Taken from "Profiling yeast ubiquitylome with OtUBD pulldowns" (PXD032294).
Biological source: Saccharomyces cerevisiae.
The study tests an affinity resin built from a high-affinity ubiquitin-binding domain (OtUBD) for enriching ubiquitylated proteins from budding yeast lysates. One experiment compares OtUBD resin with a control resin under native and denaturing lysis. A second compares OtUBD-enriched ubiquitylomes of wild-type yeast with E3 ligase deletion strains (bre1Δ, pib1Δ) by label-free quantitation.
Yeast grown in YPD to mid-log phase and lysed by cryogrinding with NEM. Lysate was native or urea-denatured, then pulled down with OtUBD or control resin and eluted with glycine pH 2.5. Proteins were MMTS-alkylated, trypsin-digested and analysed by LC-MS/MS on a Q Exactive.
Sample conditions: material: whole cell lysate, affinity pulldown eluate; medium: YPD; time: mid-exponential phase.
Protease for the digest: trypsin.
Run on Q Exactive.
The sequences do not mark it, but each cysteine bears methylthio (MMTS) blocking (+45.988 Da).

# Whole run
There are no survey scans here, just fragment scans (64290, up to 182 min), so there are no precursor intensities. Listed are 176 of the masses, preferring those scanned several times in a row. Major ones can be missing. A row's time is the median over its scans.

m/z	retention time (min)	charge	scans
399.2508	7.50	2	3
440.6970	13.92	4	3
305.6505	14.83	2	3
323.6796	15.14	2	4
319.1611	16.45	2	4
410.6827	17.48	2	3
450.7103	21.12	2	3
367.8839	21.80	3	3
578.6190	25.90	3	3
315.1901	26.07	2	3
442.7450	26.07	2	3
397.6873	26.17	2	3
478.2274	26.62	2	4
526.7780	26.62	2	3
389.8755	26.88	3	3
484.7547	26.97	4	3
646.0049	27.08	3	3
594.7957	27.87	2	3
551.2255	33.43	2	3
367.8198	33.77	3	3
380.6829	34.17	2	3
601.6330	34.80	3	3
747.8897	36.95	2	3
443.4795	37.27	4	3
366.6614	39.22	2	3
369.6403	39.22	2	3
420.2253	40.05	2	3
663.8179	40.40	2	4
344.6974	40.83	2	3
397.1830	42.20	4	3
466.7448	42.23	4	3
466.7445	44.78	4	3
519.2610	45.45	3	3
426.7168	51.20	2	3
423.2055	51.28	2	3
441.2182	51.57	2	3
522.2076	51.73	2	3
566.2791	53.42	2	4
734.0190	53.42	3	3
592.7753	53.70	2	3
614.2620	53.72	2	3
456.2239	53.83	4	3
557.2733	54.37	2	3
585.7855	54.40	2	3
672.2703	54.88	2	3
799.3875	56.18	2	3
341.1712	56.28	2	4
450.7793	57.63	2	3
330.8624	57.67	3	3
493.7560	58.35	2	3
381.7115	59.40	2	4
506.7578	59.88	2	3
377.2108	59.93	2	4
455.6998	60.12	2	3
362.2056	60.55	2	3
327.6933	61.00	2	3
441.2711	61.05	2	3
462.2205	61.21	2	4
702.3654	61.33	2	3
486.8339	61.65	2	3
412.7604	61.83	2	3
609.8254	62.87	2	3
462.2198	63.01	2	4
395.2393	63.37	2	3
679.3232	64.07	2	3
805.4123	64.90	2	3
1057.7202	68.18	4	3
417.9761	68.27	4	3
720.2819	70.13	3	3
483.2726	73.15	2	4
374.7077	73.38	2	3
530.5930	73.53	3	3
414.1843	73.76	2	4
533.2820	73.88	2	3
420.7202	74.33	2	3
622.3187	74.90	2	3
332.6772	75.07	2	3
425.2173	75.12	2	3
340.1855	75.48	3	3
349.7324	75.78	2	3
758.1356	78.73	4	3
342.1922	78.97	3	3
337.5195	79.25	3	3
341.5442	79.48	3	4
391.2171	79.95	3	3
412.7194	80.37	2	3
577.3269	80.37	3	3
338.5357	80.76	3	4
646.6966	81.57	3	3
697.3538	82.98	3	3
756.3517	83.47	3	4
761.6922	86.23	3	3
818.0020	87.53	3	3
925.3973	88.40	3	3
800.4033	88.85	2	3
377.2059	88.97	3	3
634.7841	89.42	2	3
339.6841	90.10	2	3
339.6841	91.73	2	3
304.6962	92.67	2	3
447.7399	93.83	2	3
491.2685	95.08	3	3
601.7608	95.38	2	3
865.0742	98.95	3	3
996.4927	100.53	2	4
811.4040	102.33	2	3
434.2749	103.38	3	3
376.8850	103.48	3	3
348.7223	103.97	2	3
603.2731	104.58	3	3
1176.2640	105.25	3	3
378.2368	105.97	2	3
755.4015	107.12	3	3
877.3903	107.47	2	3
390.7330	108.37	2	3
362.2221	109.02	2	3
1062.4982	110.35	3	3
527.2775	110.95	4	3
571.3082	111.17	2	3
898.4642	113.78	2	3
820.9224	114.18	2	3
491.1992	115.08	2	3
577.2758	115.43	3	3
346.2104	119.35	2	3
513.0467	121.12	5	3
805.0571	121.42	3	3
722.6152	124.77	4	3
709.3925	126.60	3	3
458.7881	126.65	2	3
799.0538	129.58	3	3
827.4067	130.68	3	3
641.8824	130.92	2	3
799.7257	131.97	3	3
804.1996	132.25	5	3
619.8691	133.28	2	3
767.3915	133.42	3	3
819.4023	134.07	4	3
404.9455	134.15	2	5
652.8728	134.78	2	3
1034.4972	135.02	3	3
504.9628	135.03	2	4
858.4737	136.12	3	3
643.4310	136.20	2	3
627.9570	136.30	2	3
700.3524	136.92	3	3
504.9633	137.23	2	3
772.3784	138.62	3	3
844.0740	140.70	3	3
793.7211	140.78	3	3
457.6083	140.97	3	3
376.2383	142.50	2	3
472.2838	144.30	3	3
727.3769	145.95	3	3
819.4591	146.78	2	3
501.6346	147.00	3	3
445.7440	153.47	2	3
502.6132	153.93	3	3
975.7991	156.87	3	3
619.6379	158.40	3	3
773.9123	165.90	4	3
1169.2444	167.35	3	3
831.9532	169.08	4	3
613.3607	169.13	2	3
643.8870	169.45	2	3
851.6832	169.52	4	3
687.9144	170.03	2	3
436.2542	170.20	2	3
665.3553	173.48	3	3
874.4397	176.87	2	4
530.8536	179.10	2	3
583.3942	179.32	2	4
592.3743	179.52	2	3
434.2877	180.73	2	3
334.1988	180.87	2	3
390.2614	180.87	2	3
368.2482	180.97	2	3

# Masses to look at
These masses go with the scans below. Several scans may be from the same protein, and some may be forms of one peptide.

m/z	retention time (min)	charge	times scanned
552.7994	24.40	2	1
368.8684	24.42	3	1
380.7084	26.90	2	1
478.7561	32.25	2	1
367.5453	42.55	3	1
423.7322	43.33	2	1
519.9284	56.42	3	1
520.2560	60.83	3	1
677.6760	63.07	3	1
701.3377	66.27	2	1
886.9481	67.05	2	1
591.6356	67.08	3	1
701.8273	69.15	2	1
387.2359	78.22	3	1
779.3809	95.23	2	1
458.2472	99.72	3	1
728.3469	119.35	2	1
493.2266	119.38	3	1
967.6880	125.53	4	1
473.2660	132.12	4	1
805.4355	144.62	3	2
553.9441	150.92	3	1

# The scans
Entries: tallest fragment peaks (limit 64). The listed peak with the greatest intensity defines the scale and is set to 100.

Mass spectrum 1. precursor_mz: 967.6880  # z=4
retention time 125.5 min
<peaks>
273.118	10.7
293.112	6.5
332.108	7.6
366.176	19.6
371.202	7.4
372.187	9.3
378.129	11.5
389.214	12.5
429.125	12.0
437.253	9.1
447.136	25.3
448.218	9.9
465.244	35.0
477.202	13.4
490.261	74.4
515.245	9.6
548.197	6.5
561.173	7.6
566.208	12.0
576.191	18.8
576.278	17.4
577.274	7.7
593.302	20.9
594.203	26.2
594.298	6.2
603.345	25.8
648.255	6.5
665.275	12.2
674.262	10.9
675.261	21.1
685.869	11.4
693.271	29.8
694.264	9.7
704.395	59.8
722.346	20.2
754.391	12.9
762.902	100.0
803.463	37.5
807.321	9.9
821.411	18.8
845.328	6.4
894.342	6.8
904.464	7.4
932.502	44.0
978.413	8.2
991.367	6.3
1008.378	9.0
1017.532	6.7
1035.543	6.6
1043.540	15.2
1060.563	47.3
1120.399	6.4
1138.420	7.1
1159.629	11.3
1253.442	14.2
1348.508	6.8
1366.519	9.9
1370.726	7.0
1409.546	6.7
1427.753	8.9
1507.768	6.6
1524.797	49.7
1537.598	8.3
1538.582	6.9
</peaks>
Putative IDs:
#1 SEDDFVGGSDEDIGNYESQGLEPGPNVQEVTITQNK (confidence 0.99)
Source protein: Protein LDB19 (LDB19, Q12502)
Annotation:
762.902: y14^2
490.261: y4
704.395: y6
1524.797: y14
1060.563: y9
932.502: y8
803.463: y7
465.244: PGPNV internal
693.271: b6
594.203: b5
603.345: y5
447.136: b4
675.261: b6-18
593.302: PGPNVQ internal
366.176: PGPN internal
576.191: b5-18
1043.540: y9-17
1253.442: b12
754.391: y14-17^2
389.214: y3
665.275: a6
566.208: a5
429.125: b4-18
378.129: DDF internal
685.869: y12^2
1159.629: y10
273.118: SQG internal
807.321: b8
448.218: IGNY internal
1366.519: b13
372.187: y3-17
1427.753: y13
1537.598: b15
332.108: b3
371.202: y3-18
1138.420: b11
1370.726: y12
894.342: b9
1348.508: b13-18
1507.768: y14-17
293.112: YE internal
1120.399: b11-18
991.367: b10-18

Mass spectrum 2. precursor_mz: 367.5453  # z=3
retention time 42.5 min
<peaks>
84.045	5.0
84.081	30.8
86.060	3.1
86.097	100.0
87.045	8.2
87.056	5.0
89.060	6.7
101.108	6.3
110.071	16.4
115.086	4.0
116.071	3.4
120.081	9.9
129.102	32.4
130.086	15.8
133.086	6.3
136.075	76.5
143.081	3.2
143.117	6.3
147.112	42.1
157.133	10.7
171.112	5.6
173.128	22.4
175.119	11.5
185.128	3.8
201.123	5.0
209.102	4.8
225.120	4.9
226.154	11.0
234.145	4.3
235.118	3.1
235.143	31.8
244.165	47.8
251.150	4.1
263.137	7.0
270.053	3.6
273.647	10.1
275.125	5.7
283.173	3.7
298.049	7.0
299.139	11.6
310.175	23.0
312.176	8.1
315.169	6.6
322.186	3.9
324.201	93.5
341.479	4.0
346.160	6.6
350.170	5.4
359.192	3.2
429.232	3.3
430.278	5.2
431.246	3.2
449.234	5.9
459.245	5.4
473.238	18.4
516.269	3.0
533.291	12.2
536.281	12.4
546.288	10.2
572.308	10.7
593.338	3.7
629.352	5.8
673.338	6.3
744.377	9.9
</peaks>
Putative IDs:
#1 IAHHLGLDPK (confidence 0.99)
Source protein: Ferulic acid decarboxylase 1 (FDC1, Q03034)
Annotation:
86.097: immonium L/I
244.165: y2
147.112: y1
129.102: y1-18
84.081: immonium K-17
110.071: immonium H
130.086: y1-17
226.154: y2-18
157.133: a2
346.160: AHH internal
101.108: immonium K
629.352: b6
459.245: b4
322.186: b3
185.128: b2
429.232: b8^2
359.192: y3

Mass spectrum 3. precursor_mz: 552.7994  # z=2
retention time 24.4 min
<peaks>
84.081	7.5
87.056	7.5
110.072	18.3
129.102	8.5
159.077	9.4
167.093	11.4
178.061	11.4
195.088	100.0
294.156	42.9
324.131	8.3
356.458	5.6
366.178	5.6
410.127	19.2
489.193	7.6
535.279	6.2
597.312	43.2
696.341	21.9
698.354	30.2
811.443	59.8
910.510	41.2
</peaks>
Putative IDs:
#1 GHVLTPHSTR (confidence 0.90)
Source protein: Protein LDB19 (LDB19, Q12502)
Annotation:
195.088: b2
811.443: y7
597.312: y5
294.156: b3
910.510: y8
698.354: y6
110.072: immonium H
167.093: a2

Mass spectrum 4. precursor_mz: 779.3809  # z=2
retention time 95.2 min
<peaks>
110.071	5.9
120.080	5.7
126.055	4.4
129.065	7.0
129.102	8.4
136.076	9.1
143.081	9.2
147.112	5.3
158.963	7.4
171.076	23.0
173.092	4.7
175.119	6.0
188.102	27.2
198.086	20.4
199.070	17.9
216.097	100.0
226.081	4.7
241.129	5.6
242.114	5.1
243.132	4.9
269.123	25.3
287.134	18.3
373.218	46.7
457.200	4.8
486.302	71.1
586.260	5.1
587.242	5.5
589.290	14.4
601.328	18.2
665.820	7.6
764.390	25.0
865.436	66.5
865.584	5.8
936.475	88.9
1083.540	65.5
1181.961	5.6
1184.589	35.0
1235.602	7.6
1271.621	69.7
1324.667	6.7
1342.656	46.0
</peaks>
Putative IDs:
#1 NTASTFATYDLPTR (confidence 0.99)
Source protein: Cell wall integrity and stress response component 2 (WSC2, P53832)
Annotation:
216.097: b2
936.475: y8
486.302: y4
1271.621: y11
865.436: y7
1083.540: y9
373.218: y3
1342.656: y12
1184.589: y10
188.102: a2
269.123: b3-18
764.390: y6
198.086: b2-18
287.134: b3
601.328: y5
199.070: b2-17
136.076: immonium Y
175.119: y1
120.080: immonium F
457.200: b5-18
173.092: TA internal

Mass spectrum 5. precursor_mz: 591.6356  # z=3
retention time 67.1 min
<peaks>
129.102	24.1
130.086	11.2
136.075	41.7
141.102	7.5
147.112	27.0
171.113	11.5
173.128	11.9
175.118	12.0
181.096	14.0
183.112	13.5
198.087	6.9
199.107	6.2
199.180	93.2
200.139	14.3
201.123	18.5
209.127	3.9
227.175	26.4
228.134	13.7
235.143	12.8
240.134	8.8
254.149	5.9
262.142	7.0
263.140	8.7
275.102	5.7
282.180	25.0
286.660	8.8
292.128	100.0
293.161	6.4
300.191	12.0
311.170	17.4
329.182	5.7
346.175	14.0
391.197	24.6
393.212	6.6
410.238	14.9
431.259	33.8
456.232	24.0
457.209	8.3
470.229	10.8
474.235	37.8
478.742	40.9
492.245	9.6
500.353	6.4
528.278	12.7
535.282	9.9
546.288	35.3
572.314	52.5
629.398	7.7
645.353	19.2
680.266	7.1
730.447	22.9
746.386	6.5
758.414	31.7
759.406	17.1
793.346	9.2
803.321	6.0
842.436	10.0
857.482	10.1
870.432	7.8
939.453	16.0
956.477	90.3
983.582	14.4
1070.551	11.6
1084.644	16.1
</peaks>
Putative IDs:
#1 ASNGASNSNIVSVPTGAAR (confidence 0.90)
Source protein: Protein LDB19 (LDB19, Q12502)
Annotation:
572.314: y6
758.414: y8
175.118: y1
857.482: y9
286.660: y6^2
803.321: b9

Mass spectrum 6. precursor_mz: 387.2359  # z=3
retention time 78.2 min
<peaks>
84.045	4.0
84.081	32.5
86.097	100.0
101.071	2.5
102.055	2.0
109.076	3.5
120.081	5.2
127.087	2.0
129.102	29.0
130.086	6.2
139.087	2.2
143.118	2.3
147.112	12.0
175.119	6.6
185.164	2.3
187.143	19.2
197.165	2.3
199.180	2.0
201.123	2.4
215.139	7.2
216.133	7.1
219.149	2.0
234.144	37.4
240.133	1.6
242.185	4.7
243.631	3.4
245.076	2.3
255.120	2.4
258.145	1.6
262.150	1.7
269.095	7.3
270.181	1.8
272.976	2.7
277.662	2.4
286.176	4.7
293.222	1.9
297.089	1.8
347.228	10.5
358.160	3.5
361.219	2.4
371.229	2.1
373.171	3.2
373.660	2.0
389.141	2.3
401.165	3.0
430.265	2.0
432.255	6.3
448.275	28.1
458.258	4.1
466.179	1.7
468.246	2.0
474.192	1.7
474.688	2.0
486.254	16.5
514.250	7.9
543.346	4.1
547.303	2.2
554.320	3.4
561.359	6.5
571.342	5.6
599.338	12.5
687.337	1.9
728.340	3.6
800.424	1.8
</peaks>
Putative IDs:
#1 LKEDILTISK (confidence 0.99)
Source protein: Dynein light chain 1, cytoplasmic (DYN2, Q02647)
Annotation:
86.097: immonium L/I
234.144: y2
84.081: immonium K-17
129.102: y1-18
448.275: y4
187.143: LT-28 internal
486.254: b4
599.338: b5
147.112: y1
347.228: y3
215.139: LT internal
216.133: y2-18
561.359: y5
130.086: y1-17
571.342: a5
242.185: b2
458.258: a4
543.346: y5-18
84.045: immonium E-18
358.160: EDI internal
243.631: b4^2
373.171: KED internal
201.123: IS internal
245.076: ED internal
371.229: b3
430.265: y4-18
468.246: b4-18
102.055: immonium E
240.133: KE-18 internal
258.145: KE internal

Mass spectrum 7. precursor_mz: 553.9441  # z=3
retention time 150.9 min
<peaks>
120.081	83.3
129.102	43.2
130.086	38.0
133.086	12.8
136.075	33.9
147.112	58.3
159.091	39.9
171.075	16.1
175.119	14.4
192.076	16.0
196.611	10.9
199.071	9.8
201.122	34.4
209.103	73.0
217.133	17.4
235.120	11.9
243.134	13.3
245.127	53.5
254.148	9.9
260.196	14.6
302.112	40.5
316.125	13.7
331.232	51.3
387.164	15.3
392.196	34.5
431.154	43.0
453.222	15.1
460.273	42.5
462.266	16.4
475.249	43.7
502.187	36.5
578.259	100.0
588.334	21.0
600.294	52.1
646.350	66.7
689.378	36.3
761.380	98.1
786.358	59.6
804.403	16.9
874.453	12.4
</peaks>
Putative IDs:
#1 AHPFFADIDWEALK (confidence 0.99)
Source protein: Serine/threonine-protein kinase SCH9 (SCH9, P11792)
Annotation:
578.259: PFFAD internal
761.380: y6
120.081: immonium F
209.103: b2
646.350: y5
786.358: b7
147.112: y1
245.127: PF internal
600.294: b5
331.232: y3
129.102: y1-18
431.154: DWE internal
460.273: y4
302.112: DW internal
159.091: immonium W
130.086: y1-17
392.196: PFF internal
217.133: PF-28 internal
387.164: WEA internal
453.222: b4
260.196: y2
316.125: WE internal
874.453: y7
235.120: HP internal

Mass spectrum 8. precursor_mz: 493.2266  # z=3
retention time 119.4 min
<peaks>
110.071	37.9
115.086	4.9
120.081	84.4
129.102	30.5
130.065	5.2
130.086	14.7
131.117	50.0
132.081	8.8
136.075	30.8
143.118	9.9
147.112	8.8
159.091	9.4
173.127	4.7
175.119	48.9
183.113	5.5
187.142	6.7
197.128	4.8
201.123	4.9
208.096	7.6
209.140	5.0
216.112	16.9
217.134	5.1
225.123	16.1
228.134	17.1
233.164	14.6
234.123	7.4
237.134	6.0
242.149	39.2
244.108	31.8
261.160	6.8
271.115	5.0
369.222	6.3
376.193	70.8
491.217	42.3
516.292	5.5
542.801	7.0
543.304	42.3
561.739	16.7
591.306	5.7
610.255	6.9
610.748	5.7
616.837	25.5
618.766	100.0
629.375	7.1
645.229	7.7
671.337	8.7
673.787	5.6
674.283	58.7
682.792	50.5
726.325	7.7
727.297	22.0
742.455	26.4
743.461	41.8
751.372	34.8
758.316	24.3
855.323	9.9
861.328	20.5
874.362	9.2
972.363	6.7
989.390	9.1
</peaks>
Putative IDs:
#1 IQNFSDFLDSNR plus a sodium ion in place of a proton (+21.982 Da), site not determined (confidence 0.90)
Source protein: Protein LDB19 (LDB19, Q12502)
Annotation:
618.766: y10^2
120.081: immonium F
376.193: y3
674.283: y11-17^2
682.792: y11^2
175.119: y1
491.217: y4
242.149: b2
751.372: y6
727.297: b6
561.739: y9^2
225.123: b2-17
233.164: FL-28 internal
874.362: b7
610.255: y10-17^2
261.160: FL internal
673.787: y11-18^2

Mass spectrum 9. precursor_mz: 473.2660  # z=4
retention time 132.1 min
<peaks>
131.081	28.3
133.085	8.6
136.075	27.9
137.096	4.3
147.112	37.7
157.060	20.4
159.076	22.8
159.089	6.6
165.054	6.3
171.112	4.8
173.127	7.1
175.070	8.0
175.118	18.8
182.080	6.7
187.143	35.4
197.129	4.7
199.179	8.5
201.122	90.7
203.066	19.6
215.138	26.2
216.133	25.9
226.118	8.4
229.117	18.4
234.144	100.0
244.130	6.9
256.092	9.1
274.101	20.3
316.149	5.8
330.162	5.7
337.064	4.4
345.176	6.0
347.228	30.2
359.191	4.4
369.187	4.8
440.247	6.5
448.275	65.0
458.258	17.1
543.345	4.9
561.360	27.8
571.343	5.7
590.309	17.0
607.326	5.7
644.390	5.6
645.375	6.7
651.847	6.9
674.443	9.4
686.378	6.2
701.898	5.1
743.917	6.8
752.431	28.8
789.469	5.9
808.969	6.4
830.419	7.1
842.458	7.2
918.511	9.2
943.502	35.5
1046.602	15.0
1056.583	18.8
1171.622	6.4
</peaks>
Compared with scan 6, the neutral mass is about 730.35 Da heavier. The peaks in common include that scan's y1, y2, y3, y4 and y5.
Putative IDs:
#1 ASDITDKLKEDILTISK (confidence 0.99)
Source protein: Dynein light chain 1, cytoplasmic (DYN2, Q02647)
Annotation:
234.144: y2
201.122: IS internal
448.275: y4
147.112: y1
187.143: IT-28 internal
347.228: y3
752.431: y13^2
131.081: a2
561.360: y5
215.138: IT internal
216.133: y2-18
159.076: b2
274.101: b3
203.066: SD internal
229.117: DI internal
458.258: ITDK internal
1046.602: y9
674.443: y6
918.511: y8
256.092: b3-18
175.070: SD-28 internal
173.127: IS-28 internal
244.130: DK internal
743.917: y13-17^2
808.969: y14^2
345.176: TDK internal
789.469: y7
316.149: SDI internal
330.162: DIT internal
571.343: y10-18^2
644.390: y11^2
543.345: y5-18
197.129: IT-18 internal

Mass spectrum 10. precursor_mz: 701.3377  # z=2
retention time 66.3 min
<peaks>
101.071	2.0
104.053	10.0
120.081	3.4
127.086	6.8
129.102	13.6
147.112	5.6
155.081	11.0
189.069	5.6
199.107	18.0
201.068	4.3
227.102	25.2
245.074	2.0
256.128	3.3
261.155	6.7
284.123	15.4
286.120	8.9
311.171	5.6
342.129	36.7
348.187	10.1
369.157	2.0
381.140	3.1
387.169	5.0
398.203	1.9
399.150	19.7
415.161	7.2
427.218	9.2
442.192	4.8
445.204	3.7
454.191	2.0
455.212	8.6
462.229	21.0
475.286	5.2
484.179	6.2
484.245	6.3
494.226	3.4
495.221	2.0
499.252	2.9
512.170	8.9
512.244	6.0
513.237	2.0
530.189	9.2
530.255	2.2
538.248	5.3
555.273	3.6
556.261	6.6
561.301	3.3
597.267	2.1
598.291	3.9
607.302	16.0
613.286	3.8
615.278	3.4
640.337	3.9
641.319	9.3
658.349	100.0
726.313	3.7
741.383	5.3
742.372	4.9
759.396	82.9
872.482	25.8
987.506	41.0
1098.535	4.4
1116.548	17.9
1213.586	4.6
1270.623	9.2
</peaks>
Putative IDs:
#1 MGPEDITPVNSNK (confidence 0.99)
Source protein: Protein LDB19 (LDB19, Q12502)
Annotation:
658.349: y6
759.396: y7
987.506: y9
342.129: PED internal
872.482: y8
227.102: PE internal
462.229: y4
399.150: GPED internal
199.107: TP internal
1116.548: y10
607.302: y11^2
284.123: GPE internal
129.102: y1-18
155.081: GP internal
348.187: y3
104.053: immonium M
641.319: y6-17
1270.623: y12
427.218: DITP internal
530.189: b5
286.120: b3
455.212: PEDI internal
415.161: b4
127.086: GP-28 internal
261.155: y2
556.261: PEDIT internal
512.244: PVNSN internal
147.112: y1
311.171: PVN internal
189.069: b2
741.383: y7-18
387.169: a4
742.372: y7-17
1098.535: y10-18
640.337: y6-18
445.204: y4-17
726.313: b7-18
561.301: y5
245.074: ED internal
398.203: PVNS internal

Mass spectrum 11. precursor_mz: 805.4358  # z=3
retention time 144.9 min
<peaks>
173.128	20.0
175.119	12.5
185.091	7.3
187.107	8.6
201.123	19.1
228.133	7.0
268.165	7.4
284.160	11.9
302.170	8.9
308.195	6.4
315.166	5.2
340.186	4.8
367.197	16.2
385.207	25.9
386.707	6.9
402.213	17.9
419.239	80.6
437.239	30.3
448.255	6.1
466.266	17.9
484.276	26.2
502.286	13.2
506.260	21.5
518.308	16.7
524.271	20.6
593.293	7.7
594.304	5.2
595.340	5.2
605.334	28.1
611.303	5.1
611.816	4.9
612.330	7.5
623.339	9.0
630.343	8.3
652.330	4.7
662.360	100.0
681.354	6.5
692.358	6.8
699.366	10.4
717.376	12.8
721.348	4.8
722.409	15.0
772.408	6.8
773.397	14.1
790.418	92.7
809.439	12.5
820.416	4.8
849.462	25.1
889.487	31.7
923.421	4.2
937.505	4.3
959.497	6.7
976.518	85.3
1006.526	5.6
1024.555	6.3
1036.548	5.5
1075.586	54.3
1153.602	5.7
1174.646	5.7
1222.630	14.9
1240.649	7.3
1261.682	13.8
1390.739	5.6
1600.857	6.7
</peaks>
Putative IDs:
#1 SLTTVQSPPLESVVSVQGSVPFR (confidence 0.99)
Source protein: Protein LDB19 (LDB19, Q12502)
Annotation:
662.360: y6
790.418: y7
976.518: y9
419.239: y3
1075.586: y10
889.487: y8
437.239: PPLE internal
605.334: y5
484.276: b5-18
385.207: b4-18
849.462: y16^2
524.271: PPLES internal
173.128: a2
201.123: b2
402.213: y3-17
518.308: y4
1222.630: b12-18
773.397: y7-17
1261.682: y12
502.286: b5
717.376: b7
175.119: y1
284.160: b3-18
699.366: b7-18
623.339: PPLESV internal
302.170: b3
187.107: SV internal
630.343: b6
612.330: b6-18
185.091: SP internal
1240.649: b12
228.133: VQ internal
386.707: y7-18^2
772.408: y7-18
1600.857: y15
959.497: y9-17
308.195: PPL internal
1024.555: b10
1153.602: b11
1174.646: y11
1390.739: y13
315.166: VQS internal
340.186: PLE internal

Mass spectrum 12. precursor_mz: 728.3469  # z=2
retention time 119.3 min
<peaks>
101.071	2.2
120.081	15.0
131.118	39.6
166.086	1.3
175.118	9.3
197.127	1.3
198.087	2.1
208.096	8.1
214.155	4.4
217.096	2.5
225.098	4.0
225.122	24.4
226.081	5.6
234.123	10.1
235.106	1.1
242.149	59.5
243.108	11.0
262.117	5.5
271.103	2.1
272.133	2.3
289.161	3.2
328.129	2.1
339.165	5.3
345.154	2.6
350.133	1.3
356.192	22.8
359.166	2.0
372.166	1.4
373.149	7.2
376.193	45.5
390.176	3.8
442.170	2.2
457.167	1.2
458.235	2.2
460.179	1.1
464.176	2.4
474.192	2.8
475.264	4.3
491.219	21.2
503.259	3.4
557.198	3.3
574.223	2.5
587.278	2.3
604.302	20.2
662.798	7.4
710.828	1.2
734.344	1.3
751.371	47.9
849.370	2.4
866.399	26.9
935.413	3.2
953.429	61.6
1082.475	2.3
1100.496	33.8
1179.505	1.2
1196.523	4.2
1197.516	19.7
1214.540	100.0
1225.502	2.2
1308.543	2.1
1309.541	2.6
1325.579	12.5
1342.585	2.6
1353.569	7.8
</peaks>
Compared with scan 8, this peptide measures about 21.98 Da lighter. Recurring here: that scan's b2, y1, y3, y4 and y6.
Putative IDs:
#1 IQNFSDFLDSNR (confidence 0.99)
Source protein: Protein LDB19 (LDB19, Q12502)
Annotation:
1214.540: y10
953.429: y8
242.149: b2
751.371: y6
376.193: y3
1100.496: y9
866.399: y7
225.122: b2-17
356.192: b3
491.219: y4
604.302: y5
1197.516: y10-17
120.081: immonium F
1325.579: y11-17
243.108: QN internal
234.123: NF-28 internal
175.118: y1
662.798: y11-18^2
262.117: NF internal
339.165: b3-17
214.155: a2
475.264: a4
1196.523: y10-18
390.176: QNF internal
503.259: b4
289.161: y2
935.413: y8-18
474.192: y4-17
217.096: FS-18 internal
464.176: NFSD internal
849.370: y7-17
272.133: y2-17
587.278: y5-17
101.071: immonium Q
359.166: y3-17
350.133: FSD internal
734.344: y6-17
235.106: FS internal

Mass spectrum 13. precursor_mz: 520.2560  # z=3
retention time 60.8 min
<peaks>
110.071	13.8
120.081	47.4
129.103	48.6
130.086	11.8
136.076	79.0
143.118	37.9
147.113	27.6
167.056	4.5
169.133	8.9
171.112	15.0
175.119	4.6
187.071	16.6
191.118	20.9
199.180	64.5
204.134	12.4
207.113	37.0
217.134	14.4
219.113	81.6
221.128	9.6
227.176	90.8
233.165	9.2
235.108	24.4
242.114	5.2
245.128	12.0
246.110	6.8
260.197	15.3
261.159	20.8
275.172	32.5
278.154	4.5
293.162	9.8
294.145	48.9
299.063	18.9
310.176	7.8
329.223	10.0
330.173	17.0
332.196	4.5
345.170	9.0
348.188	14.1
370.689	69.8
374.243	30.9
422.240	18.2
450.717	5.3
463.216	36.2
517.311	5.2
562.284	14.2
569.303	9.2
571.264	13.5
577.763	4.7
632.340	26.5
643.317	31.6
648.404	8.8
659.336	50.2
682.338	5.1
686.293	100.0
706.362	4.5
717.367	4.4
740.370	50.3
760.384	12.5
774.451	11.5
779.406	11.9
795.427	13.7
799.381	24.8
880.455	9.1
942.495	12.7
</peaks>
Against scan 10, the neutral mass is about 157.09 Da heavier. The peaks in common include scan 10's y1, y2 and y3.
Putative IDs:
#1 RMGPEDITPVN(+0.98)SNK (confidence 0.98)
Source protein: Protein LDB19 (LDB19, Q12502)
Annotation:
686.293: b6
659.336: y6
129.103: y1-18
463.216: y4
147.113: y1
799.381: b7
261.159: y2
330.173: y6^2
562.284: y5
348.188: y3
571.264: b5
760.384: y7
130.086: y1-17
345.170: b3
450.717: b8^2

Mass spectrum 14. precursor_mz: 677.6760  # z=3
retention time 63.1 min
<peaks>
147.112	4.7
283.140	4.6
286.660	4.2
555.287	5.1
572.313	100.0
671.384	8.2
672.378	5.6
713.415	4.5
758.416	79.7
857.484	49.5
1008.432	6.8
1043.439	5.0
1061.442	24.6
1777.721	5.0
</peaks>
Against scan 5, this peptide measures about 258.12 Da heavier. The peaks in common include that scan's y6, y6^2, y8 and y9. Shifted by that mass: scan 5's b9 to 1061.442 (b11 here).
Putative IDs:
#1 EKASN(+0.98)GASNSNIVSVPTGAAR (confidence 0.65)
#2 EKASNGASN(+0.98)SNIVSVPTGAAR (confidence 0.15)
#3 EKASNGASNSN(+0.98)IVSVPTGAAR (confidence 0.10)
Source protein: Protein LDB19 (LDB19, Q12502)
Annotation for the first candidate:
572.313: y6
758.416: y8
857.484: y9
1061.442: b11
671.384: y7
555.287: y6-17
1043.439: b11-18
286.660: y6^2

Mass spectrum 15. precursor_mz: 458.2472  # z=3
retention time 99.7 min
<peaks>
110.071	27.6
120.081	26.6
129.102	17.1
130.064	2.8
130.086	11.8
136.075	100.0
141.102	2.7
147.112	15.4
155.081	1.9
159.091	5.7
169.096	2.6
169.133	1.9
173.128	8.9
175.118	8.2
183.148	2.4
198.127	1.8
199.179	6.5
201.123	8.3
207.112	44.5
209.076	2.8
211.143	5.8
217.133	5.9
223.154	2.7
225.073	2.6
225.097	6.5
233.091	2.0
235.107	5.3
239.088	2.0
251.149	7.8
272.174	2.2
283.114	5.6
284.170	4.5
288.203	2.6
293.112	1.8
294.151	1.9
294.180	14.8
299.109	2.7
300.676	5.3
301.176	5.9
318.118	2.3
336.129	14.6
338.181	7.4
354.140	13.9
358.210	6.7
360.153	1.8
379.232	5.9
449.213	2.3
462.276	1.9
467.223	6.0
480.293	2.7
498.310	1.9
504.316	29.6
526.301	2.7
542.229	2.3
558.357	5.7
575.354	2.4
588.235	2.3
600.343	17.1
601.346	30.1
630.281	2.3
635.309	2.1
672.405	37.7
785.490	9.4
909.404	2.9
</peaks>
Putative IDs:
#1 AYESHLPAPLFK (confidence 0.99)
Source protein: Ferulic acid decarboxylase 1 (FDC1, Q03034)
Annotation:
136.075: immonium Y
207.112: a2
672.405: y6
504.316: y4
110.071: immonium H
120.081: immonium F
129.102: y1-18
147.112: y1
294.180: y2
336.129: ESH-18 internal
354.140: ESH internal
130.086: y1-17
785.490: y7
251.149: HL internal
338.181: SHL internal
358.210: PLF internal
225.097: SH internal
467.223: ESHL internal
379.232: LPAP internal
211.143: LP internal
235.107: b2
223.154: HL-28 internal
526.301: PAPLF internal
141.102: PA-28 internal
169.096: PA internal
575.354: y5
183.148: LP-28 internal
588.235: b5
293.112: YE internal

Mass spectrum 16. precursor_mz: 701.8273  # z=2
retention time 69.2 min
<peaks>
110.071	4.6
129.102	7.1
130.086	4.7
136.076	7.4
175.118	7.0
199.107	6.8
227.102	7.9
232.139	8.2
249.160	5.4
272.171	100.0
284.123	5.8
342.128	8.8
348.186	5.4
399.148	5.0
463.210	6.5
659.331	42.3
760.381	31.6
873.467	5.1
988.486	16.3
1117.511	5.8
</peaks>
Compared with scan 10, this peptide measures about 0.98 Da heavier. Recurring here: scan 10's y3. Moved by the same mass: scan 10's y4 to 463.210, y6 to 659.331, y7 to 760.381, y8 to 873.467, y9 to 988.486.
Putative IDs:
#1 MGPEDITPVN(+0.98)SNK (confidence 0.85)
#2 MGPEDITPVNSN(+0.98)K (confidence 0.10)
Localization is not certain.
Source protein: Protein LDB19 (LDB19, Q12502)
Annotation for the first candidate:
659.331: y6
760.381: y7
988.486: y9
342.128: PED internal
129.102: y1-18
463.210: y4
284.123: GPE internal
348.186: y3
873.467: y8
399.148: GPED internal
130.086: y1-17

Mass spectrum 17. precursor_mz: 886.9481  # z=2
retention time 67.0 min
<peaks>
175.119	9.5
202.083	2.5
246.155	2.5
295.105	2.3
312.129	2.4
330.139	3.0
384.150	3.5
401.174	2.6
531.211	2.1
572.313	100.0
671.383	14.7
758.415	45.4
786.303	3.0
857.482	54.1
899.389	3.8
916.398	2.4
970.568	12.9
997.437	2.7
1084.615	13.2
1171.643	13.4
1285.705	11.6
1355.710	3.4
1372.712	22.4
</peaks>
Same neutral mass as scan 5, at another charge and at about the same time. Recurring here: that scan's y1, y6, y8 and y9.
Putative IDs:
#1 ASNGASNSNIVSVPTGAAR (confidence 0.99)
Source protein: Protein LDB19 (LDB19, Q12502)
Annotation:
572.313: y6
857.482: y9
758.415: y8
1372.712: y14
671.383: y7
1171.643: y12
1084.615: y11
970.568: y10
175.119: y1
899.389: b10-17
384.150: b5-17
1355.710: y14-17
786.303: b9-17
330.139: b4
401.174: b5
202.083: SN internal
246.155: y2
312.129: b4-18
916.398: b10

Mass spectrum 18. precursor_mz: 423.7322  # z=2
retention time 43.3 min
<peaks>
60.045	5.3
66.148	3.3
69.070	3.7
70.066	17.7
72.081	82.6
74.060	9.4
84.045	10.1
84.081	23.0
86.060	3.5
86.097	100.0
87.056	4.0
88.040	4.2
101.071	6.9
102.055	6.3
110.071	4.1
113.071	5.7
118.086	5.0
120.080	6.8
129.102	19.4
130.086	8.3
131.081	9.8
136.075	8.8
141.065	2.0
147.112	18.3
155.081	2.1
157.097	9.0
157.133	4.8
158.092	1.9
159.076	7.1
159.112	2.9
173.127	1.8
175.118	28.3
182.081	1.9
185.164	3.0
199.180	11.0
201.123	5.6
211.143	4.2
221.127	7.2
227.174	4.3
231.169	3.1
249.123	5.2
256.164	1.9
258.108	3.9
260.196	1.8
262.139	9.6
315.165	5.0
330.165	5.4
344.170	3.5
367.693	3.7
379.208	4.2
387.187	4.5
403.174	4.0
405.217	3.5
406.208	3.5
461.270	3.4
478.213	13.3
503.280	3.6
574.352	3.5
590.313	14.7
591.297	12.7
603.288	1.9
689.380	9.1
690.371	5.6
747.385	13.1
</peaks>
Putative IDs:
#1 VGVLSEDK (confidence 0.99)
Source protein: Small ribosomal subunit protein uS4A (RPS9A, O13516) (or a close relative)
Annotation:
86.097: immonium L/I
72.081: immonium V
84.081: immonium K-17
129.102: a2
147.112: y1
478.213: y4
747.385: y7
591.297: y5
84.045: immonium E-18
262.139: y2
157.097: b2
130.086: y1-17
102.055: immonium E
690.371: y6
201.123: LS internal
330.165: LSE internal
60.045: immonium S
88.040: immonium D
256.164: b3
173.127: LS-28 internal

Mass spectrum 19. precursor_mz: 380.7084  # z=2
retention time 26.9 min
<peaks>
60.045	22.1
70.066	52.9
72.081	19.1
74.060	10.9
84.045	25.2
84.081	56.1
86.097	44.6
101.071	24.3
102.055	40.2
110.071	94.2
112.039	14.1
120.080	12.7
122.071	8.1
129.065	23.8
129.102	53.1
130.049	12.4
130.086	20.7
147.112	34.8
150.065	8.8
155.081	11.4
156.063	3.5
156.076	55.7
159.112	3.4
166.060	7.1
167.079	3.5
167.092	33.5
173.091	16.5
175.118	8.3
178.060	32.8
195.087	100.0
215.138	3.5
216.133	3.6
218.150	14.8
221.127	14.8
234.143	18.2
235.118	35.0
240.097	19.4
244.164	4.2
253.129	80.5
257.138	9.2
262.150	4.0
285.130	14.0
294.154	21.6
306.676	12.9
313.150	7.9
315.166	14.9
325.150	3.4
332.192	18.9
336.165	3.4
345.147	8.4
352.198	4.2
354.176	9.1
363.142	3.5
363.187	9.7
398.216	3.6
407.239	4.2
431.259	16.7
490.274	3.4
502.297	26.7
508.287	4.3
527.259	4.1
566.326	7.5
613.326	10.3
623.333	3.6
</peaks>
Relative to scan 3, this peptide measures about 344.18 Da lighter. The peaks in common include scan 3's b2 and b3. Shifted by that mass: scan 3's y5 to 253.129 (y2 here), y6 to 354.176 (y3 here), y8 to 566.326 (y5 here).
Putative IDs:
#1 GHVLTPH (confidence 0.99)
Source protein: Protein LDB19 (LDB19, Q12502)
Annotation:
195.087: b2
110.071: immonium H
253.129: y2
156.076: y1
70.066: immonium P
86.097: immonium L/I
235.118: y2-18
167.092: a2
294.154: b3
72.081: immonium V
74.060: immonium T
354.176: y3
566.326: y5
508.287: b5
352.198: y6^2
407.239: b4
215.138: LT internal
490.274: b5-18
336.165: y3-18

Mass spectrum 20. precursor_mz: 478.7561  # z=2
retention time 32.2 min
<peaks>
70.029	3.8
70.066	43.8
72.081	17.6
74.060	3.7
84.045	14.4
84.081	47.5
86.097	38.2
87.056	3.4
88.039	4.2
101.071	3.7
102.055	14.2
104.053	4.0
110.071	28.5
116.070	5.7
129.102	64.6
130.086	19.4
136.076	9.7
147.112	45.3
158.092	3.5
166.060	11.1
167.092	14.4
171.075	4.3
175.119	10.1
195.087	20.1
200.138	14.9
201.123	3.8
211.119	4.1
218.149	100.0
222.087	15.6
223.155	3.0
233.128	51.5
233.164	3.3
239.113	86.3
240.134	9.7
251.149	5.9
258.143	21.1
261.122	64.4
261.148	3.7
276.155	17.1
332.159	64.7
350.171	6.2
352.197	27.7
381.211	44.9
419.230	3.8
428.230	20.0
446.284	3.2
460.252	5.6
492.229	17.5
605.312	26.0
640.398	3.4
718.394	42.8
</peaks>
Putative IDs:
#1 THILSEEK (confidence 0.99)
Source protein: Ferulic acid decarboxylase 1 (FDC1, Q03034)
Annotation:
239.113: b2
129.102: y1-18
84.081: immonium K-17
147.112: y1
718.394: y6
86.097: immonium L/I
110.071: immonium H
352.197: b3
605.312: y5
258.143: y2-18
428.230: y7^2
130.086: y1-17
492.229: y4
276.155: y2
84.045: immonium E-18
102.055: immonium E
211.119: a2
419.230: y7-18^2
74.060: a1

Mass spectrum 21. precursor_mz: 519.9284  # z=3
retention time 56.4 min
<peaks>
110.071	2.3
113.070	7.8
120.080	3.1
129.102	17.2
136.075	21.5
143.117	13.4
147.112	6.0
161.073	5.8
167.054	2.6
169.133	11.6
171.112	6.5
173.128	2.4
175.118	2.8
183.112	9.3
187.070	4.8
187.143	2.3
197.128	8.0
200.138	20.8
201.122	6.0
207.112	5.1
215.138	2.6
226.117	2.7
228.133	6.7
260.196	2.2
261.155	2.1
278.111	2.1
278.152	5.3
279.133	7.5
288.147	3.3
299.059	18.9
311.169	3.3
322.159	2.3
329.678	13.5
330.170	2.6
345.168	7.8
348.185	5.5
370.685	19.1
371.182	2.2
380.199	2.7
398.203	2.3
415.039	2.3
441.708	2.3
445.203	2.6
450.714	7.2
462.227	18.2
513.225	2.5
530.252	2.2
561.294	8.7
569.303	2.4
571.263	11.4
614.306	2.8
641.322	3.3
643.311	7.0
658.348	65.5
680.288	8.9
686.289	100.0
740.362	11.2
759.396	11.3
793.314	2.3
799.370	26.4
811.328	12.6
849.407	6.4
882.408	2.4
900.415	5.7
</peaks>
Relative to scan 13, the neutral mass is about 0.98 Da lighter. The peaks in common include scan 13's b3, b5, b6, b7, b8^2, y1, y2 and y3. Moved by the same mass, divided by the ion's charge: scan 13's y4 to 462.227, y5 to 561.294, y6 to 658.348, y6^2 to 329.678, y7 to 759.396.
Putative IDs:
#1 RMGPEDITPVNSNK (confidence 0.99)
Source protein: Protein LDB19 (LDB19, Q12502)
Annotation:
686.289: b6
658.348: y6
799.370: b7
462.227: y4
129.102: y1-18
329.678: y6^2
169.133: PV-28 internal
571.263: b5
759.396: y7
561.294: y5
197.128: PV internal
345.168: b3
450.714: b8^2
147.112: y1
900.415: b8
348.185: y3
311.169: PVN internal
641.322: y6-17
288.147: b2
380.199: y7^2
445.203: y4-17
215.138: IT internal
882.408: b8-18
398.203: PVNS internal
187.143: IT-28 internal
441.708: b8-18^2
261.155: y2

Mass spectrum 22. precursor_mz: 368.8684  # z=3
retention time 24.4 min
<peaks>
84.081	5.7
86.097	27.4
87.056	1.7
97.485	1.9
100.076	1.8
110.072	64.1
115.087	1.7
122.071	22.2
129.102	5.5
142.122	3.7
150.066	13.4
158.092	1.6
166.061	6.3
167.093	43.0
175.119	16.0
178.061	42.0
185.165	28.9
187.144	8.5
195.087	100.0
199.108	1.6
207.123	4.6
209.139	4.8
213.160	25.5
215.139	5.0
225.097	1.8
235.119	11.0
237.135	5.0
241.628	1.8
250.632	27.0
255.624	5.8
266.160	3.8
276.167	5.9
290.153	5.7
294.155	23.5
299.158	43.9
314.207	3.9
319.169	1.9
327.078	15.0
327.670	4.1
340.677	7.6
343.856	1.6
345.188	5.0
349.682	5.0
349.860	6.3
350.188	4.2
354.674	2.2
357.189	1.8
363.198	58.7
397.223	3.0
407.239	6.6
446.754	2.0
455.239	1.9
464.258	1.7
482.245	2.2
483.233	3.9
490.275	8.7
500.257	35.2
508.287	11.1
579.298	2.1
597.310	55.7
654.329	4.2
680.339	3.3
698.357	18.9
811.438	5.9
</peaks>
The same neutral mass as scan 3, in a different charge state and at about the same time. Recurring here: that scan's b2, b3, y5, y6 and y7.
Putative IDs:
#1 GHVLTPHSTR (confidence 0.99)
Source protein: Protein LDB19 (LDB19, Q12502)
Annotation:
195.087: b2
110.072: immonium H
363.198: y3
597.310: y5
299.158: y5^2
167.093: a2
500.257: y4
185.165: VL-28 internal
86.097: immonium L/I
250.632: y4^2
213.160: VL internal
294.155: b3
698.357: y6
175.119: y1
508.287: b5
235.119: PH internal
490.275: b5-18
187.144: LT-28 internal
340.677: y6-18^2
407.239: b4
349.860: y9^3
811.438: y7
276.167: y2
290.153: y5-18^2
349.682: y6^2
237.135: HV internal
215.139: LT internal
345.188: y3-18
209.139: HV-28 internal
207.123: PH-28 internal
314.207: VLT internal
483.233: y4-17
266.160: a3
397.223: y7-18^2
482.245: y4-18
579.298: y5-18
446.754: y8-18^2
241.628: y4-18^2
225.097: HS internal
199.108: TP internal
158.092: y1-17

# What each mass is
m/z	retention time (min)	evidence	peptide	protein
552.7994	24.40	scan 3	GHVLTPHSTR	LDB19
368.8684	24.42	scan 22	GHVLTPHSTR	LDB19
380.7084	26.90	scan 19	GHVLTPH	LDB19
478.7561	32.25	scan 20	THILSEEK	FDC1
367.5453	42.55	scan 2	IAHHLGLDPK	FDC1
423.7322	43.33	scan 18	VGVLSEDK	RPS9A (or a close relative)
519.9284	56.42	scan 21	RMGPEDITPVNSNK	LDB19
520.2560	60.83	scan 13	RMGPEDITPVN(+0.98)SNK	LDB19
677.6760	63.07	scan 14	EKASN(+0.98)GASNSNIVSVPTGAAR (uncertain)	LDB19
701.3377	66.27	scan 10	MGPEDITPVNSNK	LDB19
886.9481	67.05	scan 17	ASNGASNSNIVSVPTGAAR	LDB19
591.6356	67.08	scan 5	ASNGASNSNIVSVPTGAAR	LDB19
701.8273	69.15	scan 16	MGPEDITPVN(+0.98)SNK (site uncertain)	LDB19
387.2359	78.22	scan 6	LKEDILTISK	DYN2
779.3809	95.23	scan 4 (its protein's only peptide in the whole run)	NTASTFATYDLPTR	WSC2 (rests on one peptide)
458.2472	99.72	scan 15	AYESHLPAPLFK	FDC1
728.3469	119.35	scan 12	IQNFSDFLDSNR	LDB19
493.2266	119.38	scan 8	IQNFSDFLDSNR with a sodium ion in place of a proton (+21.982 Da); the site is not settled	LDB19
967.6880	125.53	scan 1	SEDDFVGGSDEDIGNYESQGLEPGPNVQEVTITQNK	LDB19
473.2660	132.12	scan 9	ASDITDKLKEDILTISK	DYN2
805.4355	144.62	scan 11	SLTTVQSPPLESVVSVQGSVPFR	LDB19
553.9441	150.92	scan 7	AHPFFADIDWEALK	SCH9

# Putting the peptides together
- Scans 1, 3, 5, 8, 10, 11, 12, 13, 14, 16, 17, 19, 21 and 22: 9 peptides of Protein LDB19 (LDB19, Q12502). These scans cover residues 612-625, 633-653, 714-749, 768-800 and 804-815 of its 818 residues.
- Scans 2, 15 and 20: 3 peptides of Ferulic acid decarboxylase 1 (FDC1, Q03034). These scans cover residues 43-54, 84-93 and 126-133 of its 503 residues.
- Scans 6 and 9: 2 peptides of Dynein light chain 1, cytoplasmic (DYN2, Q02647). These scans cover residues 13-29 of its 92 residues.